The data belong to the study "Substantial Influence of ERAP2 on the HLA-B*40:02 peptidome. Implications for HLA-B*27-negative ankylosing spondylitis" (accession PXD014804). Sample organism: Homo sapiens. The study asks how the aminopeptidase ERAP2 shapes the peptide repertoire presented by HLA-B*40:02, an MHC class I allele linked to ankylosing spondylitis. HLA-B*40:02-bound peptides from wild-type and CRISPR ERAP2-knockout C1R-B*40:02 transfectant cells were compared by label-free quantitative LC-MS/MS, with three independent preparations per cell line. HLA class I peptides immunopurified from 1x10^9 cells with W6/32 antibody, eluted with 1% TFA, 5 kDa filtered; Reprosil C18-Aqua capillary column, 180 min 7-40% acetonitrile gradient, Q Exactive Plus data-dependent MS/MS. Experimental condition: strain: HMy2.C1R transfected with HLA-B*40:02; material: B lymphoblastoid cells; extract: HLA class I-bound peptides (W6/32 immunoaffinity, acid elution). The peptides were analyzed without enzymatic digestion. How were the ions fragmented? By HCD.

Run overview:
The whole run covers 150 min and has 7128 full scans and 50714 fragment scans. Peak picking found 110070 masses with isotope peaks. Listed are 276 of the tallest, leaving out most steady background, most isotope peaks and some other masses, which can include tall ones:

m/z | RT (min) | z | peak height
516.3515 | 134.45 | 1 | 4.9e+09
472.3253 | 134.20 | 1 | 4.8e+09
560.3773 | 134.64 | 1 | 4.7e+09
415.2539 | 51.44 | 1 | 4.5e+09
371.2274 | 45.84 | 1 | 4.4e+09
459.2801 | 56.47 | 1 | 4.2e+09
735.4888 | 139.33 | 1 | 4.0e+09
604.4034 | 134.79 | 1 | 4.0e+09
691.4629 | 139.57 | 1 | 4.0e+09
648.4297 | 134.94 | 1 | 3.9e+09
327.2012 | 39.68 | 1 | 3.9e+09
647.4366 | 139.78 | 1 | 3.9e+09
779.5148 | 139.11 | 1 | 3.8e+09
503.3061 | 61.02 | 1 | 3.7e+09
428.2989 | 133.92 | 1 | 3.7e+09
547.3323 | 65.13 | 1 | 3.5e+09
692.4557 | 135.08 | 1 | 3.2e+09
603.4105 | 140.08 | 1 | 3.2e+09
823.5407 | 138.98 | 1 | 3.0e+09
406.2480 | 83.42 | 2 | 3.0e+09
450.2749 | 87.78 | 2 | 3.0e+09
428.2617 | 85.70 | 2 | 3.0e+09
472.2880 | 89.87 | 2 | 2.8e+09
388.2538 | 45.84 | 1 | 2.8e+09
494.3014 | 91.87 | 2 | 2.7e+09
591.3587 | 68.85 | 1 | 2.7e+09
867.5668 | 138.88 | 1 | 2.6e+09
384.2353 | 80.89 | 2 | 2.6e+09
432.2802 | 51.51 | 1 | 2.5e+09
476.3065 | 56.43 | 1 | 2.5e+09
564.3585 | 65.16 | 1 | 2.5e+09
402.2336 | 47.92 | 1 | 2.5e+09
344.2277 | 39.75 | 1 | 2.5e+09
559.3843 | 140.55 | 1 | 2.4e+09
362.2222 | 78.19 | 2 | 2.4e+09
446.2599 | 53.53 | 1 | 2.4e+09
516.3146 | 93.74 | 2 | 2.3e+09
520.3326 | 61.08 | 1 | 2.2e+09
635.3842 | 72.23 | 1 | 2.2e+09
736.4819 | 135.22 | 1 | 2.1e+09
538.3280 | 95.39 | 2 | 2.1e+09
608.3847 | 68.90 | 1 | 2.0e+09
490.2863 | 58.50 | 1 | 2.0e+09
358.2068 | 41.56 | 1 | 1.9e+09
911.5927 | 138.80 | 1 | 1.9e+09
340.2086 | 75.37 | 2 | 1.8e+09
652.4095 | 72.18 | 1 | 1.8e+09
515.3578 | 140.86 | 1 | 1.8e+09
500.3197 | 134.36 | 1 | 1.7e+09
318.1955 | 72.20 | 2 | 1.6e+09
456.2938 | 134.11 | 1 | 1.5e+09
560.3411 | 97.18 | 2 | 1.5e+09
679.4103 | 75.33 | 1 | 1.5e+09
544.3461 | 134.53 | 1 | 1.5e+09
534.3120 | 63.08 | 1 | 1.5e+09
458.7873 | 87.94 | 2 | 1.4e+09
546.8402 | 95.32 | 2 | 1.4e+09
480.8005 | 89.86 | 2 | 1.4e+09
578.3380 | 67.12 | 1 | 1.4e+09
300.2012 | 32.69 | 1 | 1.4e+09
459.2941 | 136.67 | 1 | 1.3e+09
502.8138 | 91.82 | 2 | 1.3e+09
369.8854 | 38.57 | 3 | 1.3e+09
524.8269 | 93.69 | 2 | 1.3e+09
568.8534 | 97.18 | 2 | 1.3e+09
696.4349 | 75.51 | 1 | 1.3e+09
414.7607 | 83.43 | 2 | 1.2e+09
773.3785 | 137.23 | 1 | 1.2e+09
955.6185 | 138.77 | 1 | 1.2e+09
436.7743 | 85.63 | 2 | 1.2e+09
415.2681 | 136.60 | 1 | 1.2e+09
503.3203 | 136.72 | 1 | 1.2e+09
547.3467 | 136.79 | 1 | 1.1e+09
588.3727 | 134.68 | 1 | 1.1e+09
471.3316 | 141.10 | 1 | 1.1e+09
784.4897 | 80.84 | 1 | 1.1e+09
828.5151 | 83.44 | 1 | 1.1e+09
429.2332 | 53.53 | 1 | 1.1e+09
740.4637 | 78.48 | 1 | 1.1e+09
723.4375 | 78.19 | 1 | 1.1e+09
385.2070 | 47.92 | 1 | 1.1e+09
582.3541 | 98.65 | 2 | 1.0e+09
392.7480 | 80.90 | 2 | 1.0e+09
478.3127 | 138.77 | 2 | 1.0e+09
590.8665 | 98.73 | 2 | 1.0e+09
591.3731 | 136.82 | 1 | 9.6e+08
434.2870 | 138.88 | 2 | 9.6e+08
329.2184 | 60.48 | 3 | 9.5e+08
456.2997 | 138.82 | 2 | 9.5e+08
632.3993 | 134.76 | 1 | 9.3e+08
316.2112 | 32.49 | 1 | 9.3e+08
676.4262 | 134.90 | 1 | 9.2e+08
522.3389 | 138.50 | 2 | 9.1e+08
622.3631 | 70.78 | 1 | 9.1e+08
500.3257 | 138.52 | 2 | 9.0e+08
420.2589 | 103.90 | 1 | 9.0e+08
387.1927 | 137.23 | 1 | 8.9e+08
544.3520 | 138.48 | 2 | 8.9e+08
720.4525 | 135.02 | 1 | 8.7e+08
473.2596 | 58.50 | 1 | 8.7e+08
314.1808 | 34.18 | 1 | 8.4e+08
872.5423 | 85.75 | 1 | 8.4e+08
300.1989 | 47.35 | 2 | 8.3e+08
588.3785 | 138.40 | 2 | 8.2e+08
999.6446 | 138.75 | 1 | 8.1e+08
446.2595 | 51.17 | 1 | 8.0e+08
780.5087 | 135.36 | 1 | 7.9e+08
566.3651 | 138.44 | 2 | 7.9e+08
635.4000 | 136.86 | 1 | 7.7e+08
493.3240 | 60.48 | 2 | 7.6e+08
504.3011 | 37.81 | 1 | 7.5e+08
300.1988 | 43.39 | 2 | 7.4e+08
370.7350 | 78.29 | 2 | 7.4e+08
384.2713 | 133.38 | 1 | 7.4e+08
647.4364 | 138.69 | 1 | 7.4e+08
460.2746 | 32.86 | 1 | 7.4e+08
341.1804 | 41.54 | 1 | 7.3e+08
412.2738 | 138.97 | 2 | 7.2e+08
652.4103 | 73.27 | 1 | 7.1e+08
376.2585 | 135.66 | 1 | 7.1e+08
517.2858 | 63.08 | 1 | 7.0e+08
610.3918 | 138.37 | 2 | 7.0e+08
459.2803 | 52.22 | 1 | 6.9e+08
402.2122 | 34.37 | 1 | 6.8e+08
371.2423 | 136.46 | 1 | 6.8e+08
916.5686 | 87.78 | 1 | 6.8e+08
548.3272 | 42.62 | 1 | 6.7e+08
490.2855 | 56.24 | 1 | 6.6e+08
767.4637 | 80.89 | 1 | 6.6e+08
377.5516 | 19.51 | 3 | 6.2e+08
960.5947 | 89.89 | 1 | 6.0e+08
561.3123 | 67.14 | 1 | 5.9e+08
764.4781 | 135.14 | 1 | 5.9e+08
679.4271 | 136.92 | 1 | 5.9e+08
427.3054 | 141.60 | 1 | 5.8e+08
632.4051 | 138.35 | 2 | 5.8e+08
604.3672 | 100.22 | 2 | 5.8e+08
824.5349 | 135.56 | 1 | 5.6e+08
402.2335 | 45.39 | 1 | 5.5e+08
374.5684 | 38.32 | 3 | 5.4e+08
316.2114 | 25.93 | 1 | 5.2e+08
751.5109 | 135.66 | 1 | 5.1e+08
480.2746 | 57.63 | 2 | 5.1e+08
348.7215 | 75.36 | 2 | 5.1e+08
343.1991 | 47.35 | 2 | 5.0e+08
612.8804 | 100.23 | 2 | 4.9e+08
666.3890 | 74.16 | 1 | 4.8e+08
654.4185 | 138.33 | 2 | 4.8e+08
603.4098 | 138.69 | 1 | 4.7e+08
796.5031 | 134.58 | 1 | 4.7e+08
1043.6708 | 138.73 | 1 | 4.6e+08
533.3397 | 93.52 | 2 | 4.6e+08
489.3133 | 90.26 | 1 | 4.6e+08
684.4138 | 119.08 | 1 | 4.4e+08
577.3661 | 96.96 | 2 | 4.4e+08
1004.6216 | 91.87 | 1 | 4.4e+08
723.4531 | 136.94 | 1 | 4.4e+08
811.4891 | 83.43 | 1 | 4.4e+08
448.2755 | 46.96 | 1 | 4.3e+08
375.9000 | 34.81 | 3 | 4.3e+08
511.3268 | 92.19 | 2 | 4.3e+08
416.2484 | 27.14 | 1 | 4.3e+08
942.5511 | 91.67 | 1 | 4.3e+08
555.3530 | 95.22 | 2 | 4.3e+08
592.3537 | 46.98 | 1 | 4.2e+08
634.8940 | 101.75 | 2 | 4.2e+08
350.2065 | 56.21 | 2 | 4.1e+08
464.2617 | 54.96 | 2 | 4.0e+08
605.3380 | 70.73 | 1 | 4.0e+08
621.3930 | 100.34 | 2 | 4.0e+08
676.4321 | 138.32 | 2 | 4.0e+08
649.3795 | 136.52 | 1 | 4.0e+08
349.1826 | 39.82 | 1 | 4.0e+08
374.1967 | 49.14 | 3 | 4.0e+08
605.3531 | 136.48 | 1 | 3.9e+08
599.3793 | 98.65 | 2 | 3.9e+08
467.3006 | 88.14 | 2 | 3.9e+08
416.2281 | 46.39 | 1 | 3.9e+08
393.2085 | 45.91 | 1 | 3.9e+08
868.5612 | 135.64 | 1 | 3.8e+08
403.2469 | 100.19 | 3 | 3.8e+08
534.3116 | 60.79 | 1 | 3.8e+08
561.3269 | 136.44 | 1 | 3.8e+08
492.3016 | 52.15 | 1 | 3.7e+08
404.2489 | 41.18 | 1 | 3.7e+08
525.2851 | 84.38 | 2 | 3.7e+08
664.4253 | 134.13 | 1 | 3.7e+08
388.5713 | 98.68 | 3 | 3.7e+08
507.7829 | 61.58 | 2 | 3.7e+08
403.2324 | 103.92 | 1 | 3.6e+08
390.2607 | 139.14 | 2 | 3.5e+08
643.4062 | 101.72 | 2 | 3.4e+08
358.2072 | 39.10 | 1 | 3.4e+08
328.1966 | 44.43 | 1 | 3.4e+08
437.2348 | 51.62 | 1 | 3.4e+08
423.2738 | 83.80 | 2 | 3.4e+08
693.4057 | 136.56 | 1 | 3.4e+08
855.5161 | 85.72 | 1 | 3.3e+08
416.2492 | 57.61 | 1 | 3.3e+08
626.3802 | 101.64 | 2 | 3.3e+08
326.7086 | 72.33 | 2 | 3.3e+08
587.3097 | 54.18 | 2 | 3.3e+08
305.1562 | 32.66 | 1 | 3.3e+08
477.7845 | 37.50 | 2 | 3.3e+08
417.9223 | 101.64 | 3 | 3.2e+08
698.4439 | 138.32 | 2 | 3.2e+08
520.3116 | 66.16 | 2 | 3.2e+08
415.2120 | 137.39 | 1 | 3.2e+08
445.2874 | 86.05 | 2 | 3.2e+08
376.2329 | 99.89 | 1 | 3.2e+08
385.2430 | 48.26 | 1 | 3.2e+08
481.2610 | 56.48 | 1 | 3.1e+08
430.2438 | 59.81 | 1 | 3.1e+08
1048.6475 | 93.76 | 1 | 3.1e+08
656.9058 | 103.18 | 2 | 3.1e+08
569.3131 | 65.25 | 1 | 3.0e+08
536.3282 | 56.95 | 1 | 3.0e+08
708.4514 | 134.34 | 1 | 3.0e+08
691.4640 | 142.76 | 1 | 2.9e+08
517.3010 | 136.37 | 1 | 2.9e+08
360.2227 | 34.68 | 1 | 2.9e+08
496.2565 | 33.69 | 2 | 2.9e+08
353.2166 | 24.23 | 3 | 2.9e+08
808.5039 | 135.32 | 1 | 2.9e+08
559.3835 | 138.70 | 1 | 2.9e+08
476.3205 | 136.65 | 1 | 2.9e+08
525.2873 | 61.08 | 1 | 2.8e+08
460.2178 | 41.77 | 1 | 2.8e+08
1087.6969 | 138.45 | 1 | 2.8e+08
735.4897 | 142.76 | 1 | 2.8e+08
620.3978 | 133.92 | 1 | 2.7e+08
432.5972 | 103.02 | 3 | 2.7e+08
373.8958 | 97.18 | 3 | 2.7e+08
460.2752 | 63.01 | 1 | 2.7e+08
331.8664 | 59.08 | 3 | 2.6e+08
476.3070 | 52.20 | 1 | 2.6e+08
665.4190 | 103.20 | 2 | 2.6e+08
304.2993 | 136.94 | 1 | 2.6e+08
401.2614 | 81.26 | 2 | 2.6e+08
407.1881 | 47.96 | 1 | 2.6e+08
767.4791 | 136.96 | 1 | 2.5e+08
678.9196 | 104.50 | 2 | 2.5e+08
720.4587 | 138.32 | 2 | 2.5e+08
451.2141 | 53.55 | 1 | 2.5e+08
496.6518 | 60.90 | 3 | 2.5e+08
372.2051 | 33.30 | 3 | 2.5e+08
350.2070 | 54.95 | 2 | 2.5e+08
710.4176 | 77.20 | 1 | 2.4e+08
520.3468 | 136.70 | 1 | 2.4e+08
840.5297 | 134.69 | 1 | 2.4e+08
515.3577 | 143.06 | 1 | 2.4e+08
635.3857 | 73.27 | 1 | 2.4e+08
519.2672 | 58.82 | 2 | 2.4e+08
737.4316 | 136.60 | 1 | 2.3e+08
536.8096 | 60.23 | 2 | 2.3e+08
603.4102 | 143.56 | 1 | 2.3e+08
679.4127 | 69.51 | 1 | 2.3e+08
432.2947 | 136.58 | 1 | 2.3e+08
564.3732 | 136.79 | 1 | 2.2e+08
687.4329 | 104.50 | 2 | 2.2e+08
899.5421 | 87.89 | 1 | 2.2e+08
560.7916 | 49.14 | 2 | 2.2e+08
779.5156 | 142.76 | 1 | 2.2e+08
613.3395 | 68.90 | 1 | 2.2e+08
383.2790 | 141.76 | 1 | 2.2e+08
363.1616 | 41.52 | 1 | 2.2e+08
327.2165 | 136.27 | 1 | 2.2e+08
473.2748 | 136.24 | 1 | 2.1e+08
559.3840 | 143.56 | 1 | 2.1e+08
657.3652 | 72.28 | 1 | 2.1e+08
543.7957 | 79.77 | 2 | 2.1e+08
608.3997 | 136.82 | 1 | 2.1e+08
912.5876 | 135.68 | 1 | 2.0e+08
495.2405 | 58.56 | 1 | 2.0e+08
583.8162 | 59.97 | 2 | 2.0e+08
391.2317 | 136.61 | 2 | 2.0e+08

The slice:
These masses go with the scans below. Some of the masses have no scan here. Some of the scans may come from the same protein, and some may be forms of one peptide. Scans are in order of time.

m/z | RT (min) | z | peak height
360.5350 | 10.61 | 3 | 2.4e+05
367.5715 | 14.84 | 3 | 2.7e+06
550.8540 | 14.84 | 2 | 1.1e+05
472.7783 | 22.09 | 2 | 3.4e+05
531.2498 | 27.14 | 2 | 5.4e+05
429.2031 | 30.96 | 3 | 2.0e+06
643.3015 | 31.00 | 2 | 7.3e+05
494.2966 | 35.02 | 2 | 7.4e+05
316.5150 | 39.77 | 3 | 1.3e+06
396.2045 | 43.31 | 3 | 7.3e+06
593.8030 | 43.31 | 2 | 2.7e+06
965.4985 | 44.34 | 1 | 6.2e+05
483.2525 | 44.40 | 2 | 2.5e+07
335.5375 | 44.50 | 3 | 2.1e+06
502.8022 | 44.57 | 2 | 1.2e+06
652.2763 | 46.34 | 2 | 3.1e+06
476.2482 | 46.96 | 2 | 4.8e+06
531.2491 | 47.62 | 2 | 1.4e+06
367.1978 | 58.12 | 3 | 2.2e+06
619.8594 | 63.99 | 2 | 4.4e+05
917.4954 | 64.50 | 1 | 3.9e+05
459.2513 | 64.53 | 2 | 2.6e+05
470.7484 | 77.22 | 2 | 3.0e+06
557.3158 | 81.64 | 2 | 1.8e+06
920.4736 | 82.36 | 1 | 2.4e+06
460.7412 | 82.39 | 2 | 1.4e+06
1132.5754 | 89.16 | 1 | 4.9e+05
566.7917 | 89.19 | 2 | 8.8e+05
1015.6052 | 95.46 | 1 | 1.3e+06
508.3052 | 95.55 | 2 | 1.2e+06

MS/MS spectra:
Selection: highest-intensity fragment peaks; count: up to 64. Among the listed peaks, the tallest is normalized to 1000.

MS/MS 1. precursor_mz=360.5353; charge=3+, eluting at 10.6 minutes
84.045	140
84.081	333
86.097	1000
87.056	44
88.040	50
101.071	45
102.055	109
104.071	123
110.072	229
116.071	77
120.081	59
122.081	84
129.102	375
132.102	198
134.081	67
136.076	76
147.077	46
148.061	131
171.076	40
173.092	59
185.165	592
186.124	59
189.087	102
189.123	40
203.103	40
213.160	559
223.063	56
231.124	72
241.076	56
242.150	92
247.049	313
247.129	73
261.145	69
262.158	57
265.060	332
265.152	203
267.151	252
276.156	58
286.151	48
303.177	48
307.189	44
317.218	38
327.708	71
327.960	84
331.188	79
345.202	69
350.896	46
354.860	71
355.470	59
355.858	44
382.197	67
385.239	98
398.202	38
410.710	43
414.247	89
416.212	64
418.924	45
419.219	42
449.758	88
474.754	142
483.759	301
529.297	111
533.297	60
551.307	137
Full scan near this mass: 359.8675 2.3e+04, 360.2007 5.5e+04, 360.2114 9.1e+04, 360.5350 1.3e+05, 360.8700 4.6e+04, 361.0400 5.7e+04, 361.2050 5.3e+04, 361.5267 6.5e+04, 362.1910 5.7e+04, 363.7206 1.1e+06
Matches:
1. REKHPDGKI (99%)
Fragment assignments:
imm(E-18): 84.045
imm(K-17): 84.081
imm(L/I): 86.097
imm(D): 88.040
imm(E): 102.055
imm(H): 110.072
y1: 132.102
y5^2: 265.152
b4-18^2: 267.151
b4^2: 276.156
b2: 286.151
y3: 317.218
parent-17^3: 354.860
b6^2: 382.197
internal PDGK: 398.202
b7^2: 410.710
b3: 414.247
b8^2: 474.754
y5: 529.297
b4-18: 533.297
b4: 551.307

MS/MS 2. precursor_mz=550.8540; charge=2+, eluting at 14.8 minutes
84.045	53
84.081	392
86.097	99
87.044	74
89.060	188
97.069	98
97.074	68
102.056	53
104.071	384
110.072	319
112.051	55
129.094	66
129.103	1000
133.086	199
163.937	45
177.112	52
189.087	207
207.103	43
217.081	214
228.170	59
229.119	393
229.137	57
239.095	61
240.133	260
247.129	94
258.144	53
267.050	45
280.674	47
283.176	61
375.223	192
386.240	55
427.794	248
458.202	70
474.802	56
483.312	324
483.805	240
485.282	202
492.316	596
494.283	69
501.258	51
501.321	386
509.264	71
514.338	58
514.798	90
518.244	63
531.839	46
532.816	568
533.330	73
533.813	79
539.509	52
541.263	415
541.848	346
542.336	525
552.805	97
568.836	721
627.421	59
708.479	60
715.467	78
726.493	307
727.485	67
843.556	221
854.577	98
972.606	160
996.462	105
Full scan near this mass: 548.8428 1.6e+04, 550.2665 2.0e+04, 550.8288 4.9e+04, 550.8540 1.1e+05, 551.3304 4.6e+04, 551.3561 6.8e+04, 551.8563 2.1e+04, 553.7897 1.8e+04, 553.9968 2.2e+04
Matches:
1. KEKKLVKEV (99%)
Fragment assignments:
imm(E-18): 84.045
imm(K-17): 84.081
imm(L/I): 86.097
imm(E): 102.056
y2-18: 229.119
y4-17^2: 229.137
b2-18: 240.133
y2: 247.129
b2: 258.144
y3: 375.223
b3: 386.240
b7^2: 427.794
b8-18^2: 483.312
b8-17^2: 483.805
b8^2: 492.316
b4: 514.338
parent-18^2: 541.848
parent-17^2: 542.336
b5: 627.421
b6-18: 708.479
y6: 715.467
b6: 726.493
y7: 843.556
b7: 854.577
y8: 972.606

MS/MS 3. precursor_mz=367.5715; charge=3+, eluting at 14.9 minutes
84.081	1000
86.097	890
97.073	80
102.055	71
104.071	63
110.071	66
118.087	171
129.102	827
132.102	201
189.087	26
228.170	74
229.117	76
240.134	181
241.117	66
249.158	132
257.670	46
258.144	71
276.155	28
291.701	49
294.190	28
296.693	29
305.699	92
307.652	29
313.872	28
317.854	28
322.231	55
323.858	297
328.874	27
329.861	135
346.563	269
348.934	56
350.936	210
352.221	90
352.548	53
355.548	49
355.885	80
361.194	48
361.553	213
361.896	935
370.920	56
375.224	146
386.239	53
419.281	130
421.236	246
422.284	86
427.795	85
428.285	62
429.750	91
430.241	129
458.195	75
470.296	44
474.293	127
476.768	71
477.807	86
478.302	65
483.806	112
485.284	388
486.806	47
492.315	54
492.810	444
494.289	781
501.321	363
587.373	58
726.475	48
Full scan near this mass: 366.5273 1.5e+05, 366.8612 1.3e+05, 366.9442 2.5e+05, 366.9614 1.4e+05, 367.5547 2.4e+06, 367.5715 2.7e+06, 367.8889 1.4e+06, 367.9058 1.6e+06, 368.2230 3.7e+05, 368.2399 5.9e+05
Same neutral mass as scan 2, in a different charge state and at about the same time. Recurring here: scan 2's b2, b3, b7^2, b8^2 and y3.
Matches:
1. KEKKLVKEV (99%)
Fragment assignments:
imm(K-17): 84.081
imm(L/I): 86.097
imm(E): 102.055
y1: 118.087
y2-18: 229.117
b2-18: 240.134
b2-17: 241.117
b4-17^2: 249.158
b4^2: 257.670
b2: 258.144
y5^2: 294.190
b5-17^2: 305.699
parent-17^3: 361.896
y3: 375.224
b3: 386.239
b7-17^2: 419.281
y7^2: 422.284
b7^2: 427.795
internal LVKE: 470.296
y4: 474.293
y8-18^2: 477.807
b8-17^2: 483.806
y8^2: 486.806
b8^2: 492.315
y5: 587.373
b6: 726.475

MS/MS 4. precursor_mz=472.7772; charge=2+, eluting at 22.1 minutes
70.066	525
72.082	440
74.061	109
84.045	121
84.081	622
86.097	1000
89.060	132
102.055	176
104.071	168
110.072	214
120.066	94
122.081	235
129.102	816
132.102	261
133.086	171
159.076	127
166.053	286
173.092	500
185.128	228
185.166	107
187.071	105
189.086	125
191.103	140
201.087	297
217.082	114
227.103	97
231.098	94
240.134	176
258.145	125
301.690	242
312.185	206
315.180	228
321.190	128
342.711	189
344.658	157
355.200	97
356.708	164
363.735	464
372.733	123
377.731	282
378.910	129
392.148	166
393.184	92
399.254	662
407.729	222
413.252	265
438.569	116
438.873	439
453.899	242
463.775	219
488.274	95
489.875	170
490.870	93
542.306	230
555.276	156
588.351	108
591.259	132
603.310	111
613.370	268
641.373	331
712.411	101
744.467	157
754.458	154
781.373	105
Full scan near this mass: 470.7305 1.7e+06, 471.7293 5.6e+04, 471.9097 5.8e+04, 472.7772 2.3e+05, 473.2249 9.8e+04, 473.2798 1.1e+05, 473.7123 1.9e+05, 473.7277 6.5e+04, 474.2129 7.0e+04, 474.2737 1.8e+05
Matches:
1. AEKKPTSAL (30%)
2. REGAKVIAT (20%)
3. something else (50%)
Another sequence also explains some of the peaks.
Fragment assignments under the best match:
imm(P): 70.066
imm(T): 74.061
imm(E-18): 84.045
imm(K-17): 84.081
imm(L/I): 86.097
imm(E): 102.055
y1: 132.102
a2: 173.092
y2-18: 185.128
b2: 201.087
y7-18^2: 363.735
y7^2: 372.733
parent-18^2: 463.775
y5: 488.274
y7: 744.467
Looks chimeric with: KEPEAPEM(ox), 2+, precursor 473.71. Ions: y1 166.053, b2 258.145, b3 355.200, y3 392.148, b5 555.276, b7 781.373

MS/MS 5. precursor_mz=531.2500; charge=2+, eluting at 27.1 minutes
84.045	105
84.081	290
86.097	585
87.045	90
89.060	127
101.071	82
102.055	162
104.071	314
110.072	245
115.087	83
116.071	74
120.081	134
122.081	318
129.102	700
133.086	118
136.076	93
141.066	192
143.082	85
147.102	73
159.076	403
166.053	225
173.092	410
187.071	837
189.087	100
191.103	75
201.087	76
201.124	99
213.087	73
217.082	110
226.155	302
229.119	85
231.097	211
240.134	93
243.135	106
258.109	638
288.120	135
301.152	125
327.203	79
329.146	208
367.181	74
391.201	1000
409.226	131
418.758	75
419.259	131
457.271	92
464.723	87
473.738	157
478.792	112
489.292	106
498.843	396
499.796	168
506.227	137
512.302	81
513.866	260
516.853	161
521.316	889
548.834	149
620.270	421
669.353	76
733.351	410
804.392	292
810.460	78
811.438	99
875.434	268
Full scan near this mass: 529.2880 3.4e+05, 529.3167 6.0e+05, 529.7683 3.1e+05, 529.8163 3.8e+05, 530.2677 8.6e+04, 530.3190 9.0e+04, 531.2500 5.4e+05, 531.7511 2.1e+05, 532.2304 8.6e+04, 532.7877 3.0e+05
Matches:
1. GEAALNDPKM(ox) (99%)
Fragment assignments:
imm(E-18): 84.045
imm(K-17): 84.081
imm(L/I): 86.097
imm(E): 102.055
a2: 159.076
y1: 166.053
b2: 187.071
b3: 258.109
a4: 301.152
y3-64: 327.203
b4: 329.146
y6^2: 367.181
y3: 391.201
y4: 506.227
y5: 620.270
y6-64: 669.353
y6: 733.351
y7: 804.392
y8: 875.434

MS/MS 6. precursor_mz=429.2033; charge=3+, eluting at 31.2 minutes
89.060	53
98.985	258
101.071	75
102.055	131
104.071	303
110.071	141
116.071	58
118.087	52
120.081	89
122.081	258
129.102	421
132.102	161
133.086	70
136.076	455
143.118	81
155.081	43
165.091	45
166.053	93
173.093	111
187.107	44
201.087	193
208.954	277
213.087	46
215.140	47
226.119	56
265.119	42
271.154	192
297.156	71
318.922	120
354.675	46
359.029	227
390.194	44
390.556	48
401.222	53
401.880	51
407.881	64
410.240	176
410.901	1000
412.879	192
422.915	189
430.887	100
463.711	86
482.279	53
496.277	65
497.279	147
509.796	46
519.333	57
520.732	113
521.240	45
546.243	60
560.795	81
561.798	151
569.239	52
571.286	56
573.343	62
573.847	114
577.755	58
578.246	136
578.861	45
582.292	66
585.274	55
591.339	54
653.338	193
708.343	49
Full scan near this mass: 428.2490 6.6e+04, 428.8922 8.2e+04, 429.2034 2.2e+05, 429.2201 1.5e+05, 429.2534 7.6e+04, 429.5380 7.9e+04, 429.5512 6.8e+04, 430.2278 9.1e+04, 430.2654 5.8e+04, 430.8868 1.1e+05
Matches:
1. REDAVHAM(ox)NNL (90%)
Fragment assignments:
imm(E): 102.055
imm(H): 110.071
y1: 132.102
b6^2: 354.675
b7^2: 390.194
b8^2: 463.711
b9^2: 520.732
b10-17^2: 569.239
b5: 571.286
b10^2: 577.755
b6: 708.343

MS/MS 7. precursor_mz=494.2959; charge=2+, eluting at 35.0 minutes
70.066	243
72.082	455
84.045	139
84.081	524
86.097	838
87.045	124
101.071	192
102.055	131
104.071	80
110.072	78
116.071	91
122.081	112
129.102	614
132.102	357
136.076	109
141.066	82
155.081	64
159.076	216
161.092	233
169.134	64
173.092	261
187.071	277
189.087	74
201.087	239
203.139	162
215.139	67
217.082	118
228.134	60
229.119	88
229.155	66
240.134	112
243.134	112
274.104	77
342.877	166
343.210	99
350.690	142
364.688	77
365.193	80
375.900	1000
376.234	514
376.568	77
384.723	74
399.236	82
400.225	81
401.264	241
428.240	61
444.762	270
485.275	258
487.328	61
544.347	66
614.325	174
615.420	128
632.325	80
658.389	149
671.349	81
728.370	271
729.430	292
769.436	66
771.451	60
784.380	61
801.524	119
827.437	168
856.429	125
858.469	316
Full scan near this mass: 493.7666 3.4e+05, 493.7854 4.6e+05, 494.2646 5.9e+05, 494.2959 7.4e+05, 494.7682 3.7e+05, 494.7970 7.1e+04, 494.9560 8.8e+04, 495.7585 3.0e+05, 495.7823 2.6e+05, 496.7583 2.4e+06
Matches:
1. GESVKKIQV (98%)
Fragment assignments:
imm(V): 72.082
imm(E-18): 84.045
imm(K-17): 84.081
imm(L/I): 86.097
imm(Q): 101.071
imm(E): 102.055
a2: 159.076
b2: 187.071
y2-18: 228.134
y2-17: 229.119
b3: 274.104
y7^2: 401.264
y4: 487.328
y5: 615.420
y7: 801.524

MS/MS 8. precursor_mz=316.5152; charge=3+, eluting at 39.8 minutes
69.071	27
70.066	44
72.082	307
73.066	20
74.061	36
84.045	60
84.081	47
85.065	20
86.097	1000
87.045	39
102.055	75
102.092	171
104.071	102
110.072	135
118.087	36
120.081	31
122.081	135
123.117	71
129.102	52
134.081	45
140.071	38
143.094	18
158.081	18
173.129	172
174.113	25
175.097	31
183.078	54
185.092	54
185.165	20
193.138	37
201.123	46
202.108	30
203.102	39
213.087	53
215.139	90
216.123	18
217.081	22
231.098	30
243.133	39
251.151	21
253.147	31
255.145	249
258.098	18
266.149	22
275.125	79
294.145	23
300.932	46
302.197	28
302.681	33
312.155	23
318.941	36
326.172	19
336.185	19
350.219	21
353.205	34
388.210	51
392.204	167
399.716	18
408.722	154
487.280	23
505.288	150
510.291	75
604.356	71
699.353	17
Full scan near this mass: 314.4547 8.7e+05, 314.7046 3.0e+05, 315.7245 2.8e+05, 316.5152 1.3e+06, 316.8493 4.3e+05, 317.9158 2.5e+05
Matches:
1. LETVIHHV (99%)
Fragment assignments:
imm(V): 72.082
imm(T): 74.061
imm(E-18): 84.045
imm(L/I): 86.097
imm(E): 102.055
imm(H): 110.072
y1: 118.087
internal TV-28: 173.129
internal TV: 201.123
internal ET-28: 203.102
internal ET-18: 213.087
a2: 215.139
internal ET: 231.098
b2: 243.133
internal IH: 251.151
y4^2: 253.147
y2: 255.145
internal HH: 275.125
y5^2: 302.681
b3-18: 326.172
internal VIH: 350.219
y6^2: 353.205
internal IHH: 388.210
y3: 392.204
y7-18^2: 408.722
y4-18: 487.280
y4: 505.288
y5: 604.356

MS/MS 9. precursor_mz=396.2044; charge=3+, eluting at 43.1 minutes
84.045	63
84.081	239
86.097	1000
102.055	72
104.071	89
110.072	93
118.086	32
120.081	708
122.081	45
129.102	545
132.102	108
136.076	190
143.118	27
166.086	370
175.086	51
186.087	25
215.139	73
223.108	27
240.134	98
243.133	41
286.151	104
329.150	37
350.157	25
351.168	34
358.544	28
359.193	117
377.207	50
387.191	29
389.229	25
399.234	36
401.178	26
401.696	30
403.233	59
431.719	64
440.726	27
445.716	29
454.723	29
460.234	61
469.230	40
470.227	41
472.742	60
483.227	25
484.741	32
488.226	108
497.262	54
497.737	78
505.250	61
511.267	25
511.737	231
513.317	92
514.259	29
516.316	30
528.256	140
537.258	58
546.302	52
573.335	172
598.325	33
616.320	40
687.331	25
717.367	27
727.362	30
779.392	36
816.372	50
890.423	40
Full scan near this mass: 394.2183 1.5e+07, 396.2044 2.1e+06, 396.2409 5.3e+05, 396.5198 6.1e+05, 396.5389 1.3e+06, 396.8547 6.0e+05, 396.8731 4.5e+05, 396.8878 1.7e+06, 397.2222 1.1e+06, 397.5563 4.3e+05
Matches:
1. IEKETKEYF (99%)
Fragment assignments:
imm(E-18): 84.045
imm(K-17): 84.081
imm(L/I): 86.097
imm(E): 102.055
imm(F): 120.081
imm(Y): 136.076
y1: 166.086
a2: 215.139
b2: 243.133
y2: 329.150
internal KET: 359.193
y7^2: 472.742
b8^2: 511.267
y8-18^2: 528.256
y8^2: 537.258
y5: 687.331
y6: 816.372

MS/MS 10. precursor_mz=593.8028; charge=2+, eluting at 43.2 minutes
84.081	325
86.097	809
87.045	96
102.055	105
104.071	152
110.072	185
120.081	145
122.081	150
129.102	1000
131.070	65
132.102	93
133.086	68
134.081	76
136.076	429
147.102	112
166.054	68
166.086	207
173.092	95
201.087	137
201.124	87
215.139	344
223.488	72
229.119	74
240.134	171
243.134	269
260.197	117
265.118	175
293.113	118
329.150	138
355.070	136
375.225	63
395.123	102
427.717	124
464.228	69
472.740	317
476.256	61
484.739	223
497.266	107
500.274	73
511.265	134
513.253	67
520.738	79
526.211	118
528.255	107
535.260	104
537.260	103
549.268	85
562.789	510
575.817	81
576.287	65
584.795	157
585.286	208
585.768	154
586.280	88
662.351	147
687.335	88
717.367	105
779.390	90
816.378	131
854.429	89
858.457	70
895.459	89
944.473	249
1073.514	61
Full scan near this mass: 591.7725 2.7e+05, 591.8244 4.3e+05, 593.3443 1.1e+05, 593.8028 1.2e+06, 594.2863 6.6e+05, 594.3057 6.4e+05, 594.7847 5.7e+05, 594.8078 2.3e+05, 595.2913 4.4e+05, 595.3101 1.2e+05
Same neutral mass as scan 9, in a different charge state and at about the same time. The peaks in common include scan 9's b2, b8^2, y1, y2, y5, y6, y7^2 and y8^2.
Matches:
1. IEKETKEYF (99%)
Fragment assignments:
imm(K-17): 84.081
imm(L/I): 86.097
imm(E): 102.055
imm(F): 120.081
imm(Y): 136.076
y1: 166.086
a2: 215.139
b2: 243.134
internal EY-28: 265.118
internal EY: 293.113
y2: 329.150
y7-17^2: 464.228
y7^2: 472.740
b4: 500.274
b8^2: 511.265
y8-18^2: 528.255
y8^2: 537.260
parent-18^2: 584.795
parent-17^2: 585.286
y5: 687.335
y6: 816.378
b7: 858.457
y7: 944.473
y8: 1073.514

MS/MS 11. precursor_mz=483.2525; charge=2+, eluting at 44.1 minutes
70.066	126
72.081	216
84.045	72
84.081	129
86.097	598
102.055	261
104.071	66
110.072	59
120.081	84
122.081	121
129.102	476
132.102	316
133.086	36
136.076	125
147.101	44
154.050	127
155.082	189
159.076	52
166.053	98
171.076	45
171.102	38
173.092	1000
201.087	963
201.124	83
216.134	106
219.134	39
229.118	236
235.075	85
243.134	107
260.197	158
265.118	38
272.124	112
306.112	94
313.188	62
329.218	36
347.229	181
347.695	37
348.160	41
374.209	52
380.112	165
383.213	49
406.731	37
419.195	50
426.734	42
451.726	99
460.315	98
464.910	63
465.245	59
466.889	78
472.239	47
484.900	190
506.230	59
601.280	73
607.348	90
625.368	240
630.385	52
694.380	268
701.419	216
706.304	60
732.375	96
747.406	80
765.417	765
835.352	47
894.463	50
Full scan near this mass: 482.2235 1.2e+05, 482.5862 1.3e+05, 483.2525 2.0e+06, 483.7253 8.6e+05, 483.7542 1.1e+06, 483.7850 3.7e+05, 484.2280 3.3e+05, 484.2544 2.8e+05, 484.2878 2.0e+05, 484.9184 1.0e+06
Matches:
1. AEASM(ox)ISKL (99%)
Fragment assignments:
imm(E-18): 84.045
imm(K-17): 84.081
imm(L/I): 86.097
imm(E): 102.055
y1: 132.102
internal AS: 159.076
a2: 173.092
b2: 201.087
internal IS: 201.124
internal SK: 216.134
internal SM(ox): 235.075
y2: 260.197
b3: 272.124
internal ASM(ox): 306.112
y3-18: 329.218
y3: 347.229
y6^2: 347.695
internal SM(ox)I: 348.160
y7-18^2: 374.209
y7^2: 383.213
internal ASM(ox)I: 419.195
y4: 460.315
y5: 607.348
y6-64: 630.385
y6: 694.380
y7-64: 701.419
b7: 706.304
y7-18: 747.406
y7: 765.417
y8: 894.463

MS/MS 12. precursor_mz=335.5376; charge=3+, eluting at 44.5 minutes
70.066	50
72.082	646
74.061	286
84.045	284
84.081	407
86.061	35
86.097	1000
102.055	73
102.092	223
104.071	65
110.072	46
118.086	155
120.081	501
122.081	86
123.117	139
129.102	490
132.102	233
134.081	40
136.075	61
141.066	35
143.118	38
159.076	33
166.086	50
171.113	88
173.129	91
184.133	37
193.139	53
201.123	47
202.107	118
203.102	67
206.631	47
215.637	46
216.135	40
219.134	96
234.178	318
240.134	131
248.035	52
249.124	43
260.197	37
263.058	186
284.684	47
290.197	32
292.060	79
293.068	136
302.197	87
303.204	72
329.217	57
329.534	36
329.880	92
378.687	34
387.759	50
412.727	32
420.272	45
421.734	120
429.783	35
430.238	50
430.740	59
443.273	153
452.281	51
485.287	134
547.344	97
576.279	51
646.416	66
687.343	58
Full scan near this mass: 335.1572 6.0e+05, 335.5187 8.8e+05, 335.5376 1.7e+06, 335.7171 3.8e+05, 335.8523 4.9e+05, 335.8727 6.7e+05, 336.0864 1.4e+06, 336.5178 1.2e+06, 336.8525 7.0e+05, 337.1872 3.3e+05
Matches:
1. TEKVSKISL (99%)
Fragment assignments:
imm(V): 72.082
a1: 74.061
imm(E-18): 84.045
imm(K-17): 84.081
imm(L/I): 86.097
imm(E): 102.055
y1: 132.102
y2-18: 201.123
a2: 203.102
y2: 219.134
internal SKI: 329.217
parent-18^3: 329.534
y7^2: 387.759
y8-18^2: 443.273
y8^2: 452.281
y5: 547.344
y6: 646.416

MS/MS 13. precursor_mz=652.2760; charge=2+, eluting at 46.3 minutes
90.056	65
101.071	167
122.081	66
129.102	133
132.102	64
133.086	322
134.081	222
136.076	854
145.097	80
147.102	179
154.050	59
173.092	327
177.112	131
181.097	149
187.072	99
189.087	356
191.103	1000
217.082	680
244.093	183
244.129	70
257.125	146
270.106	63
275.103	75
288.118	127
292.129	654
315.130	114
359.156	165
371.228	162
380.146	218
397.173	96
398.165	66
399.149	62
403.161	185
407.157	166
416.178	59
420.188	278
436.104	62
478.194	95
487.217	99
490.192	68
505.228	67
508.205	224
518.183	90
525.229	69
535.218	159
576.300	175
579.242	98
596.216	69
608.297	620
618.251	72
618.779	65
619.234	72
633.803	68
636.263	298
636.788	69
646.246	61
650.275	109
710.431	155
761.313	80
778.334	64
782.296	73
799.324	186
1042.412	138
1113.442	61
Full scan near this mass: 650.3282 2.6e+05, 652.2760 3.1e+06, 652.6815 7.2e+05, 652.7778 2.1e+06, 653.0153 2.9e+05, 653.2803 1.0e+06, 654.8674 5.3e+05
Matches:
1. SEYQQYQDATA (99%)
Fragment assignments:
y1: 90.056
imm(Q): 101.071
imm(Y): 136.076
y2-18: 173.092
internal DA: 187.072
a2: 189.087
y2: 191.103
b2: 217.082
internal QD: 244.093
y3-18: 244.129
internal QQ: 257.125
internal DAT-18: 270.106
internal DAT: 288.118
internal YQ: 292.129
internal QDA: 315.130
y4-18: 359.156
b3: 380.146
internal YQD: 407.157
internal QDAT: 416.178
internal YQQ: 420.188
internal YQDA: 478.194
y5-18: 487.217
b4-18: 490.192
y5: 505.228
b4: 508.205
internal QYQD: 535.218
b5-18: 618.251
b5-17: 619.234
b5: 636.263
y6-18: 650.275
y7-18: 778.334
b6-17: 782.296
b6: 799.324
b8: 1042.412
b9: 1113.442

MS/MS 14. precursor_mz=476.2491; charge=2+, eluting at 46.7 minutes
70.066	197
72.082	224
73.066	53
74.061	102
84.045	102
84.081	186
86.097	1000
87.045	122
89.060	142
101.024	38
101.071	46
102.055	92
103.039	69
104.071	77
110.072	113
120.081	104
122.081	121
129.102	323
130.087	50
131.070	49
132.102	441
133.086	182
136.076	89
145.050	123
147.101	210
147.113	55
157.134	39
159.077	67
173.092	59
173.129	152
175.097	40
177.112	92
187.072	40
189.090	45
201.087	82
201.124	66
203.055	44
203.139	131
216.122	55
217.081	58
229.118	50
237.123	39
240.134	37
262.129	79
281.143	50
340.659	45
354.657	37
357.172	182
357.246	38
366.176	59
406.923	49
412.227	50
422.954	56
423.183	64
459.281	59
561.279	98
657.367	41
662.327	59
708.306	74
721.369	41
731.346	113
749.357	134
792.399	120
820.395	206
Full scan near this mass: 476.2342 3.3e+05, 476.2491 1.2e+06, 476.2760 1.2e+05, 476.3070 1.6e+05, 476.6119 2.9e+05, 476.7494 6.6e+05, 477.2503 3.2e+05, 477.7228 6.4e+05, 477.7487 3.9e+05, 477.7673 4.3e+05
Matches: no confident match

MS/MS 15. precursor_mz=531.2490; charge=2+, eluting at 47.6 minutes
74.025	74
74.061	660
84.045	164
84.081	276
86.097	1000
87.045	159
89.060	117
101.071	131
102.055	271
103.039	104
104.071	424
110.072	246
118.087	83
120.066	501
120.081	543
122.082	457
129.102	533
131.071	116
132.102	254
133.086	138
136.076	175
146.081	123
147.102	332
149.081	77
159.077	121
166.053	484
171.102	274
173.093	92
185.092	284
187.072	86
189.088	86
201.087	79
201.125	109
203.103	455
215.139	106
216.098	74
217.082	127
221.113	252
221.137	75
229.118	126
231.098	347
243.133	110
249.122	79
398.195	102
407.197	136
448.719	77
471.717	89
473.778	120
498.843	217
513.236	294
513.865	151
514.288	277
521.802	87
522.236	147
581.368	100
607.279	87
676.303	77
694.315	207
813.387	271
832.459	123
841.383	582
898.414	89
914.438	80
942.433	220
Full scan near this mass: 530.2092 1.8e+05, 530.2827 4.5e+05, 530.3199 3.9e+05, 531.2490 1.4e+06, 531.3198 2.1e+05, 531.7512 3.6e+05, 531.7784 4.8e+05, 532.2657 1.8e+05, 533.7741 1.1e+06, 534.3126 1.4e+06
Matches:
1. TERGYSFTT (99%)
Fragment assignments:
a1: 74.061
imm(E-18): 84.045
y1-18: 102.055
y1: 120.066
imm(F): 120.081
imm(Y): 136.076
a2: 203.103
y2: 221.113
b2: 231.098
y7-18^2: 407.197
b8^2: 471.717
parent-18^2: 522.236
b5: 607.279
b6-18: 676.303
b6: 694.315
y7-18: 813.387
b7: 841.383
a8: 914.438
b8: 942.433

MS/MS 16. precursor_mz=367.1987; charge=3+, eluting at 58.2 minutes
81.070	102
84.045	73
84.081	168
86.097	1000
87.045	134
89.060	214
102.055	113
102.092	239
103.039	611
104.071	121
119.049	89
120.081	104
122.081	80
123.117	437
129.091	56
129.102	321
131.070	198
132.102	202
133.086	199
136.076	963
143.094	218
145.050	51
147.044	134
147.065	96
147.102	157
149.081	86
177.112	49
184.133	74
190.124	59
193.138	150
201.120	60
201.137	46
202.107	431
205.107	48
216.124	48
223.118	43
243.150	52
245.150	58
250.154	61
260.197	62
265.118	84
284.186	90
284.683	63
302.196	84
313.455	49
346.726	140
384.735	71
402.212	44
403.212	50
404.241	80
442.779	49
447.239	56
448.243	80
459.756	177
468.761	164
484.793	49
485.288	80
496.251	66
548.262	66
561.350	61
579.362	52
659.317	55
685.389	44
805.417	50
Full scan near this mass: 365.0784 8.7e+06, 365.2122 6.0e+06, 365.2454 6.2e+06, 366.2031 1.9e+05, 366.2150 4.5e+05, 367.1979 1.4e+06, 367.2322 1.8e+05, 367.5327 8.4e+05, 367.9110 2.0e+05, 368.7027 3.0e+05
Matches:
1. YEDLRYKL (99%)
Fragment assignments:
imm(E-18): 84.045
imm(K-17): 84.081
imm(L/I): 86.097
imm(E): 102.055
y1: 132.102
imm(Y): 136.076
y2: 260.197
a2: 265.118
y5^2: 346.726
y6^2: 404.241
y7-18^2: 459.756
y7^2: 468.761
y4-18: 561.350
y4: 579.362
b5-18: 659.317

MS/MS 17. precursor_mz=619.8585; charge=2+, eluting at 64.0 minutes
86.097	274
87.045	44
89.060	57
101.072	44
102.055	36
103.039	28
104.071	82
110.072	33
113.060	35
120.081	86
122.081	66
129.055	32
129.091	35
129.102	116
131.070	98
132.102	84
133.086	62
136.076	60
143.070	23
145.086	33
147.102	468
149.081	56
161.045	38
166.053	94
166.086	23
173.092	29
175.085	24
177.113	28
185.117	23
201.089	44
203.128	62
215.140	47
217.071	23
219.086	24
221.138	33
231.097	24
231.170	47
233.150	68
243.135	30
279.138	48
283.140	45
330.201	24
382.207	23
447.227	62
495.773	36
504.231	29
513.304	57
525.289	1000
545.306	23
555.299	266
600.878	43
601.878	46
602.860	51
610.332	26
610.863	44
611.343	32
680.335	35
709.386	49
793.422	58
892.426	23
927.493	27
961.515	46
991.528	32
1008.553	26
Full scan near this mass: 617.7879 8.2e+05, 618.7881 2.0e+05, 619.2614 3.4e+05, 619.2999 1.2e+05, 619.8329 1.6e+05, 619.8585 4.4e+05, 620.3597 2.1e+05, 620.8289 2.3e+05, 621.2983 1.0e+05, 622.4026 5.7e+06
Matches:
1. QEVKLQPGQVL (85%)
2. something else (15%)
Fragment assignments:
imm(L/I): 86.097
a1: 101.072
imm(E): 102.055
y1: 132.102
y2: 231.170
b9-18^2: 495.773
y5: 513.304
b10-18^2: 545.306
parent-18^2: 610.863
parent-17^2: 611.343
b6-17: 709.386
b9-17: 991.528
b9: 1008.553

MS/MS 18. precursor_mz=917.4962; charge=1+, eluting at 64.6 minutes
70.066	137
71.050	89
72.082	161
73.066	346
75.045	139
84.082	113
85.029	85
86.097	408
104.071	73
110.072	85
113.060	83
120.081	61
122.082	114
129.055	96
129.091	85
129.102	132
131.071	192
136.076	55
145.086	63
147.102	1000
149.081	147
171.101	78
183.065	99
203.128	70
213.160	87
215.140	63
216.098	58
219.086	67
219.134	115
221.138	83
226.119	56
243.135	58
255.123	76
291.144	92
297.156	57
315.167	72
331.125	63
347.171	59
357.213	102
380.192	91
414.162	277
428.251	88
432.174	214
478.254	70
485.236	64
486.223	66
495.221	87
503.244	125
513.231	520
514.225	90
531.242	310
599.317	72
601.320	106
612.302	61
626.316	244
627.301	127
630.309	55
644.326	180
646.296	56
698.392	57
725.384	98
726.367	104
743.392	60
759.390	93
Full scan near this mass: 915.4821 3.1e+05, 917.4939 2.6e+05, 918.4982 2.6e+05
Matches:
1. SENTVIVGV (98%)
Fragment assignments:
imm(V): 72.082
imm(L/I): 86.097
internal NTV-18: 297.156
internal NTV: 315.167
b3: 331.125
b4-18: 414.162
internal NTVI: 428.251
b4: 432.174
a5: 503.244
b5-18: 513.231
b5: 531.242
b6-18: 626.316
b6-17: 627.301
b6: 644.326
b7-18: 725.384
b7-17: 726.367
b7: 743.392

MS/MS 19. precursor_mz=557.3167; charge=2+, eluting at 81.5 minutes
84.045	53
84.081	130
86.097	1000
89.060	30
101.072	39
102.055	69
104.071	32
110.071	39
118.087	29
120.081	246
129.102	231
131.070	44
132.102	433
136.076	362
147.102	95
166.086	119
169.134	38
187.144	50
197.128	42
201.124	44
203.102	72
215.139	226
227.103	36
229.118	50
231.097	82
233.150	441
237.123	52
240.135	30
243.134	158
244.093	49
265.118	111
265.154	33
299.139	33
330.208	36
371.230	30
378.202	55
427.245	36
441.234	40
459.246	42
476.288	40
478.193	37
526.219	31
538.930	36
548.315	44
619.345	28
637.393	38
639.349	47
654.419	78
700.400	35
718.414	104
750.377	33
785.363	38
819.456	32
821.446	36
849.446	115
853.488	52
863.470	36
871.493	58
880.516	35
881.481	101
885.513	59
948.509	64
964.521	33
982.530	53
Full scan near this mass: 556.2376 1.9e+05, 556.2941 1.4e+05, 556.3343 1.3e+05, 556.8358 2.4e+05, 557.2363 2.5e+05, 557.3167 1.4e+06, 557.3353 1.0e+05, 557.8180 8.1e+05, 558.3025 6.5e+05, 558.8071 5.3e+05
Matches:
1. LEKFTVYTL (90%)
Fragment assignments:
imm(E-18): 84.045
imm(K-17): 84.081
imm(L/I): 86.097
imm(E): 102.055
imm(F): 120.081
y1: 132.102
imm(Y): 136.076
internal TV: 201.124
a2: 215.139
y2: 233.150
internal YT-28: 237.123
b2: 243.134
internal YT: 265.118
b3: 371.230
y3-18: 378.202
y7-18^2: 427.245
internal KFTV: 476.288
b5: 619.345
b6-18: 700.400
b6: 718.414
y7-18: 853.488
b7-18: 863.470
y7: 871.493
b7: 881.481
b8-18: 964.521
b8: 982.530

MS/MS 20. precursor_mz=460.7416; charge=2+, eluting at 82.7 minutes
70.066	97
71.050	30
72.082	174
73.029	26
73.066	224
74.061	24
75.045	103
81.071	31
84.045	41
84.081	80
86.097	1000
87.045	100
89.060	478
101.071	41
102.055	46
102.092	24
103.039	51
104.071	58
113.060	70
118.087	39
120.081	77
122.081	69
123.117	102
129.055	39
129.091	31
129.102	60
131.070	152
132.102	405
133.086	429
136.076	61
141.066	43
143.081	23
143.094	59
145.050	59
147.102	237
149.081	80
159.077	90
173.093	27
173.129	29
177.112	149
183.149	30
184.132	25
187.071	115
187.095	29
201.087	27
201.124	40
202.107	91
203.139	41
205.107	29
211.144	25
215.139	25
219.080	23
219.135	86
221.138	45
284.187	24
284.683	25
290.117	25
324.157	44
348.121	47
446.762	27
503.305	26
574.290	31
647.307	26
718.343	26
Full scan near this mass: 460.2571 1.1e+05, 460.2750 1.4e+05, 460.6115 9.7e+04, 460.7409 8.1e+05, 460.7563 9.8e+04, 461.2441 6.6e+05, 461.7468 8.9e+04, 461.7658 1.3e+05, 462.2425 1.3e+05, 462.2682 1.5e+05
Matches:
1. GELSLM(ox)AAL (95%)
Fragment assignments:
imm(E-18): 84.045
imm(L/I): 86.097
imm(E): 102.055
y1: 132.102
a2: 159.077
b2: 187.071
y2: 203.139
internal M(ox)AA: 290.117
b6: 647.307
b7: 718.343

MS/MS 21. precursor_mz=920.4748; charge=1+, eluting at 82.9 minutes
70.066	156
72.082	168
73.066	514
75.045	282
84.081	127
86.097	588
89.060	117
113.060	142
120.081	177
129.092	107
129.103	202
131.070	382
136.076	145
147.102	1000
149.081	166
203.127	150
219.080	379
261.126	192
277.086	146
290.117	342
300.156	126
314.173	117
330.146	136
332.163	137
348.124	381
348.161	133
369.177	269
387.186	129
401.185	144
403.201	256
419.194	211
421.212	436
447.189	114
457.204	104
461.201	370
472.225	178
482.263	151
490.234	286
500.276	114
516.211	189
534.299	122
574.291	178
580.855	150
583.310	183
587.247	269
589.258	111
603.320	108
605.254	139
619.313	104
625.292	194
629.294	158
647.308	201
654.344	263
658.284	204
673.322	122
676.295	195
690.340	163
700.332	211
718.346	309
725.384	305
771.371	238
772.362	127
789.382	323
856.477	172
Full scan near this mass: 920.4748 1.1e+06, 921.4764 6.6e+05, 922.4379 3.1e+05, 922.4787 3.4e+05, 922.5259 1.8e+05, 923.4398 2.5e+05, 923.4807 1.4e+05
Matches:
1. GELSLM(ox)AAL (99%)
Fragment assignments:
imm(L/I): 86.097
internal M(ox)AA: 290.117
b3: 300.156
internal SLM(ox)-18: 330.146
internal LM(ox)A: 332.163
internal SLM(ox): 348.161
b4-18: 369.177
b4: 387.186
y4-18: 403.201
internal SLM(ox)A: 419.194
y4: 421.212
b5-18: 482.263
b5: 500.276
y5: 534.299
b6-64: 583.310
y6-18: 603.320
a6: 619.313
b6-18: 629.294
b6: 647.308
b7-64: 654.344
b7-18: 700.332
b7: 718.346
b8-64: 725.384
b8-18: 771.371
b8: 789.382
parent-64: 856.477

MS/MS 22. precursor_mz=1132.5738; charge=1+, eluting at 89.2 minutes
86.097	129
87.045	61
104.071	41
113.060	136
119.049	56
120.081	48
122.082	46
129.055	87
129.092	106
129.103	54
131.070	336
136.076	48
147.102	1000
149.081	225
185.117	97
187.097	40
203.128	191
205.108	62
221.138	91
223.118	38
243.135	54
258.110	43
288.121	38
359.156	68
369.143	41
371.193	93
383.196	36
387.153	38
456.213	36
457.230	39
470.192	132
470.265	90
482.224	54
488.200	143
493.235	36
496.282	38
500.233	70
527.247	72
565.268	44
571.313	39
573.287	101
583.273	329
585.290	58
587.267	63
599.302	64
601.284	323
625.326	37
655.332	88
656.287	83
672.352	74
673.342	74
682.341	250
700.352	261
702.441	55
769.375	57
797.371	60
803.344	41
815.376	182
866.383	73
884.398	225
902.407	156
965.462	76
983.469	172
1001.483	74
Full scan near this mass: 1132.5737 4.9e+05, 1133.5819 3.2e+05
Matches:
1. TEGAELVDSVL (99%)
Fragment assignments:
imm(L/I): 86.097
internal EGA: 258.110
b3: 288.121
b4: 359.156
internal GAEL: 371.193
internal EGAE: 387.153
internal ELVD: 457.230
b5-18: 470.192
b5: 488.200
a6: 573.287
b6-18: 583.273
b6: 601.284
a7: 672.352
b7-18: 682.341
b7: 700.352
b8-18: 797.371
b8: 815.376
b9-18: 884.398
b9: 902.407
b10-18: 983.469
b10: 1001.483

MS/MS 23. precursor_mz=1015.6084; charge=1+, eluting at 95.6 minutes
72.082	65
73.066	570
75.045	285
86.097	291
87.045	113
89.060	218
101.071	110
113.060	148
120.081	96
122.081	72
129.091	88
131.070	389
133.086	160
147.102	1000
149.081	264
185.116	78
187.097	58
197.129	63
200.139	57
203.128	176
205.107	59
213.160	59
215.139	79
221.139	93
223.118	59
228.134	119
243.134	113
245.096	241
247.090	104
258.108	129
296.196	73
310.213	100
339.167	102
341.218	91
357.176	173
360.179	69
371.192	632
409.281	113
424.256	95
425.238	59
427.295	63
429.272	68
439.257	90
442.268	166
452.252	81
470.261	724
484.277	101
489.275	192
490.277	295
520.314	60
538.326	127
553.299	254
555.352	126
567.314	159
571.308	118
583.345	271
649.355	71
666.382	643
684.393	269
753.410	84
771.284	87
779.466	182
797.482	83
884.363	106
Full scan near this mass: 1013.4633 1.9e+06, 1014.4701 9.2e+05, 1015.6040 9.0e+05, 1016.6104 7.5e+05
Matches:
1. IEQVITLSL (95%)
Fragment assignments:
imm(V): 72.082
imm(L/I): 86.097
imm(Q): 101.071
a2: 215.139
b2: 243.134
internal EQV-18: 339.167
internal QVI: 341.218
internal EQV: 357.176
b3: 371.192
a4: 442.268
b4-18: 452.252
b4: 470.261
a5: 555.352
b5: 583.345
b6-18: 666.382
b6: 684.393
b7-18: 779.466
b7: 797.482

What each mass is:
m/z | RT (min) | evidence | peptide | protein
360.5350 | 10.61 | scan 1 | REKHPDGKI | ACLY
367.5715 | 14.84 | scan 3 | KEKKLVKEV | ETFB
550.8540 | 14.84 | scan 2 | KEKKLVKEV | ETFB
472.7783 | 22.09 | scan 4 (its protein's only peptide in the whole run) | AEKKPTSAL (only a guess) | CLPTM1L, if the peptide is right (rests on one peptide)
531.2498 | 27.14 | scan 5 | GEAALNDPKM(ox) | CUL1
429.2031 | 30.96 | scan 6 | REDAVHAM(ox)NNL | RBM47
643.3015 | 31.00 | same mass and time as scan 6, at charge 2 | REDAVHAM(ox)NNL | RBM47
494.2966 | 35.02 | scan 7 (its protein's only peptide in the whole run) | GESVKKIQV | LYAR (rests on one peptide)
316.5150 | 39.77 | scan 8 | LETVIHHV | ABHD3
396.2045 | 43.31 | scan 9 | IEKETKEYF | CYP51A1
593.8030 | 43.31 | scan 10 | IEKETKEYF | CYP51A1
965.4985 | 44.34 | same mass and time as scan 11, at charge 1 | AEASM(ox)ISKL | CUL1
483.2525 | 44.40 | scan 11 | AEASM(ox)ISKL | CUL1
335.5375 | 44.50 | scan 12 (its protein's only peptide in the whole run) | TEKVSKISL | KIF1B (or a close relative) (rests on one peptide)
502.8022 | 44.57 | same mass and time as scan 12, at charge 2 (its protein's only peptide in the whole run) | TEKVSKISL | KIF1B (or a close relative) (rests on one peptide)
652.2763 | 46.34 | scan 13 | SEYQQYQDATA | TUBB3 (or a close relative)
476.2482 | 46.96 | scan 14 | unknown | -
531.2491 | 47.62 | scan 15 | TERGYSFTT | ACTG1 (or a close relative)
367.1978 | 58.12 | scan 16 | YEDLRYKL | UBE2C
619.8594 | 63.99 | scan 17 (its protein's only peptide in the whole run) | QEVKLQPGQVL | APTX (rests on one peptide)
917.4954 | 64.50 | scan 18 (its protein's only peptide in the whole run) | SENTVIVGV | PDE8A (rests on one peptide)
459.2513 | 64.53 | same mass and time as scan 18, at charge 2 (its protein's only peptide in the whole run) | SENTVIVGV | PDE8A (rests on one peptide)
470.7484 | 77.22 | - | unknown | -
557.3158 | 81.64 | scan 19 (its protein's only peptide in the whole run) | LEKFTVYTL | ATAD2 (rests on one peptide)
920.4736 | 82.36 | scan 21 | GELSLM(ox)AAL | HMGCR
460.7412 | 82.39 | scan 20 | GELSLM(ox)AAL | HMGCR
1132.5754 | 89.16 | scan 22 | TEGAELVDSVL | TUBB3 (or a close relative)
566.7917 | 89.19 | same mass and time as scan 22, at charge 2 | TEGAELVDSVL | TUBB3 (or a close relative)
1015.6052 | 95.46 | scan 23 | IEQVITLSL | HMGCR
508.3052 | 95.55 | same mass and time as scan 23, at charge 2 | IEQVITLSL | HMGCR

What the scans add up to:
- Scans 5 and 11: 2 peptides of Cullin-1 (CUL1, Q13616). These scans cover residues 356-365 and 484-492 of its 776 residues.
- Scans 13 and 22: 2 peptides of Tubulin beta-3 chain (TUBB3, Q13509). These scans cover residues 107-117 and 420-430 of its 450 residues. Each could also come from a close relative.
- Scans 20, 21 and 23: 2 peptides of 3-hydroxy-3-methylglutaryl-coenzyme A reductase (HMGCR, P04035). These scans cover residues 320-328 and 849-857 of its 888 residues.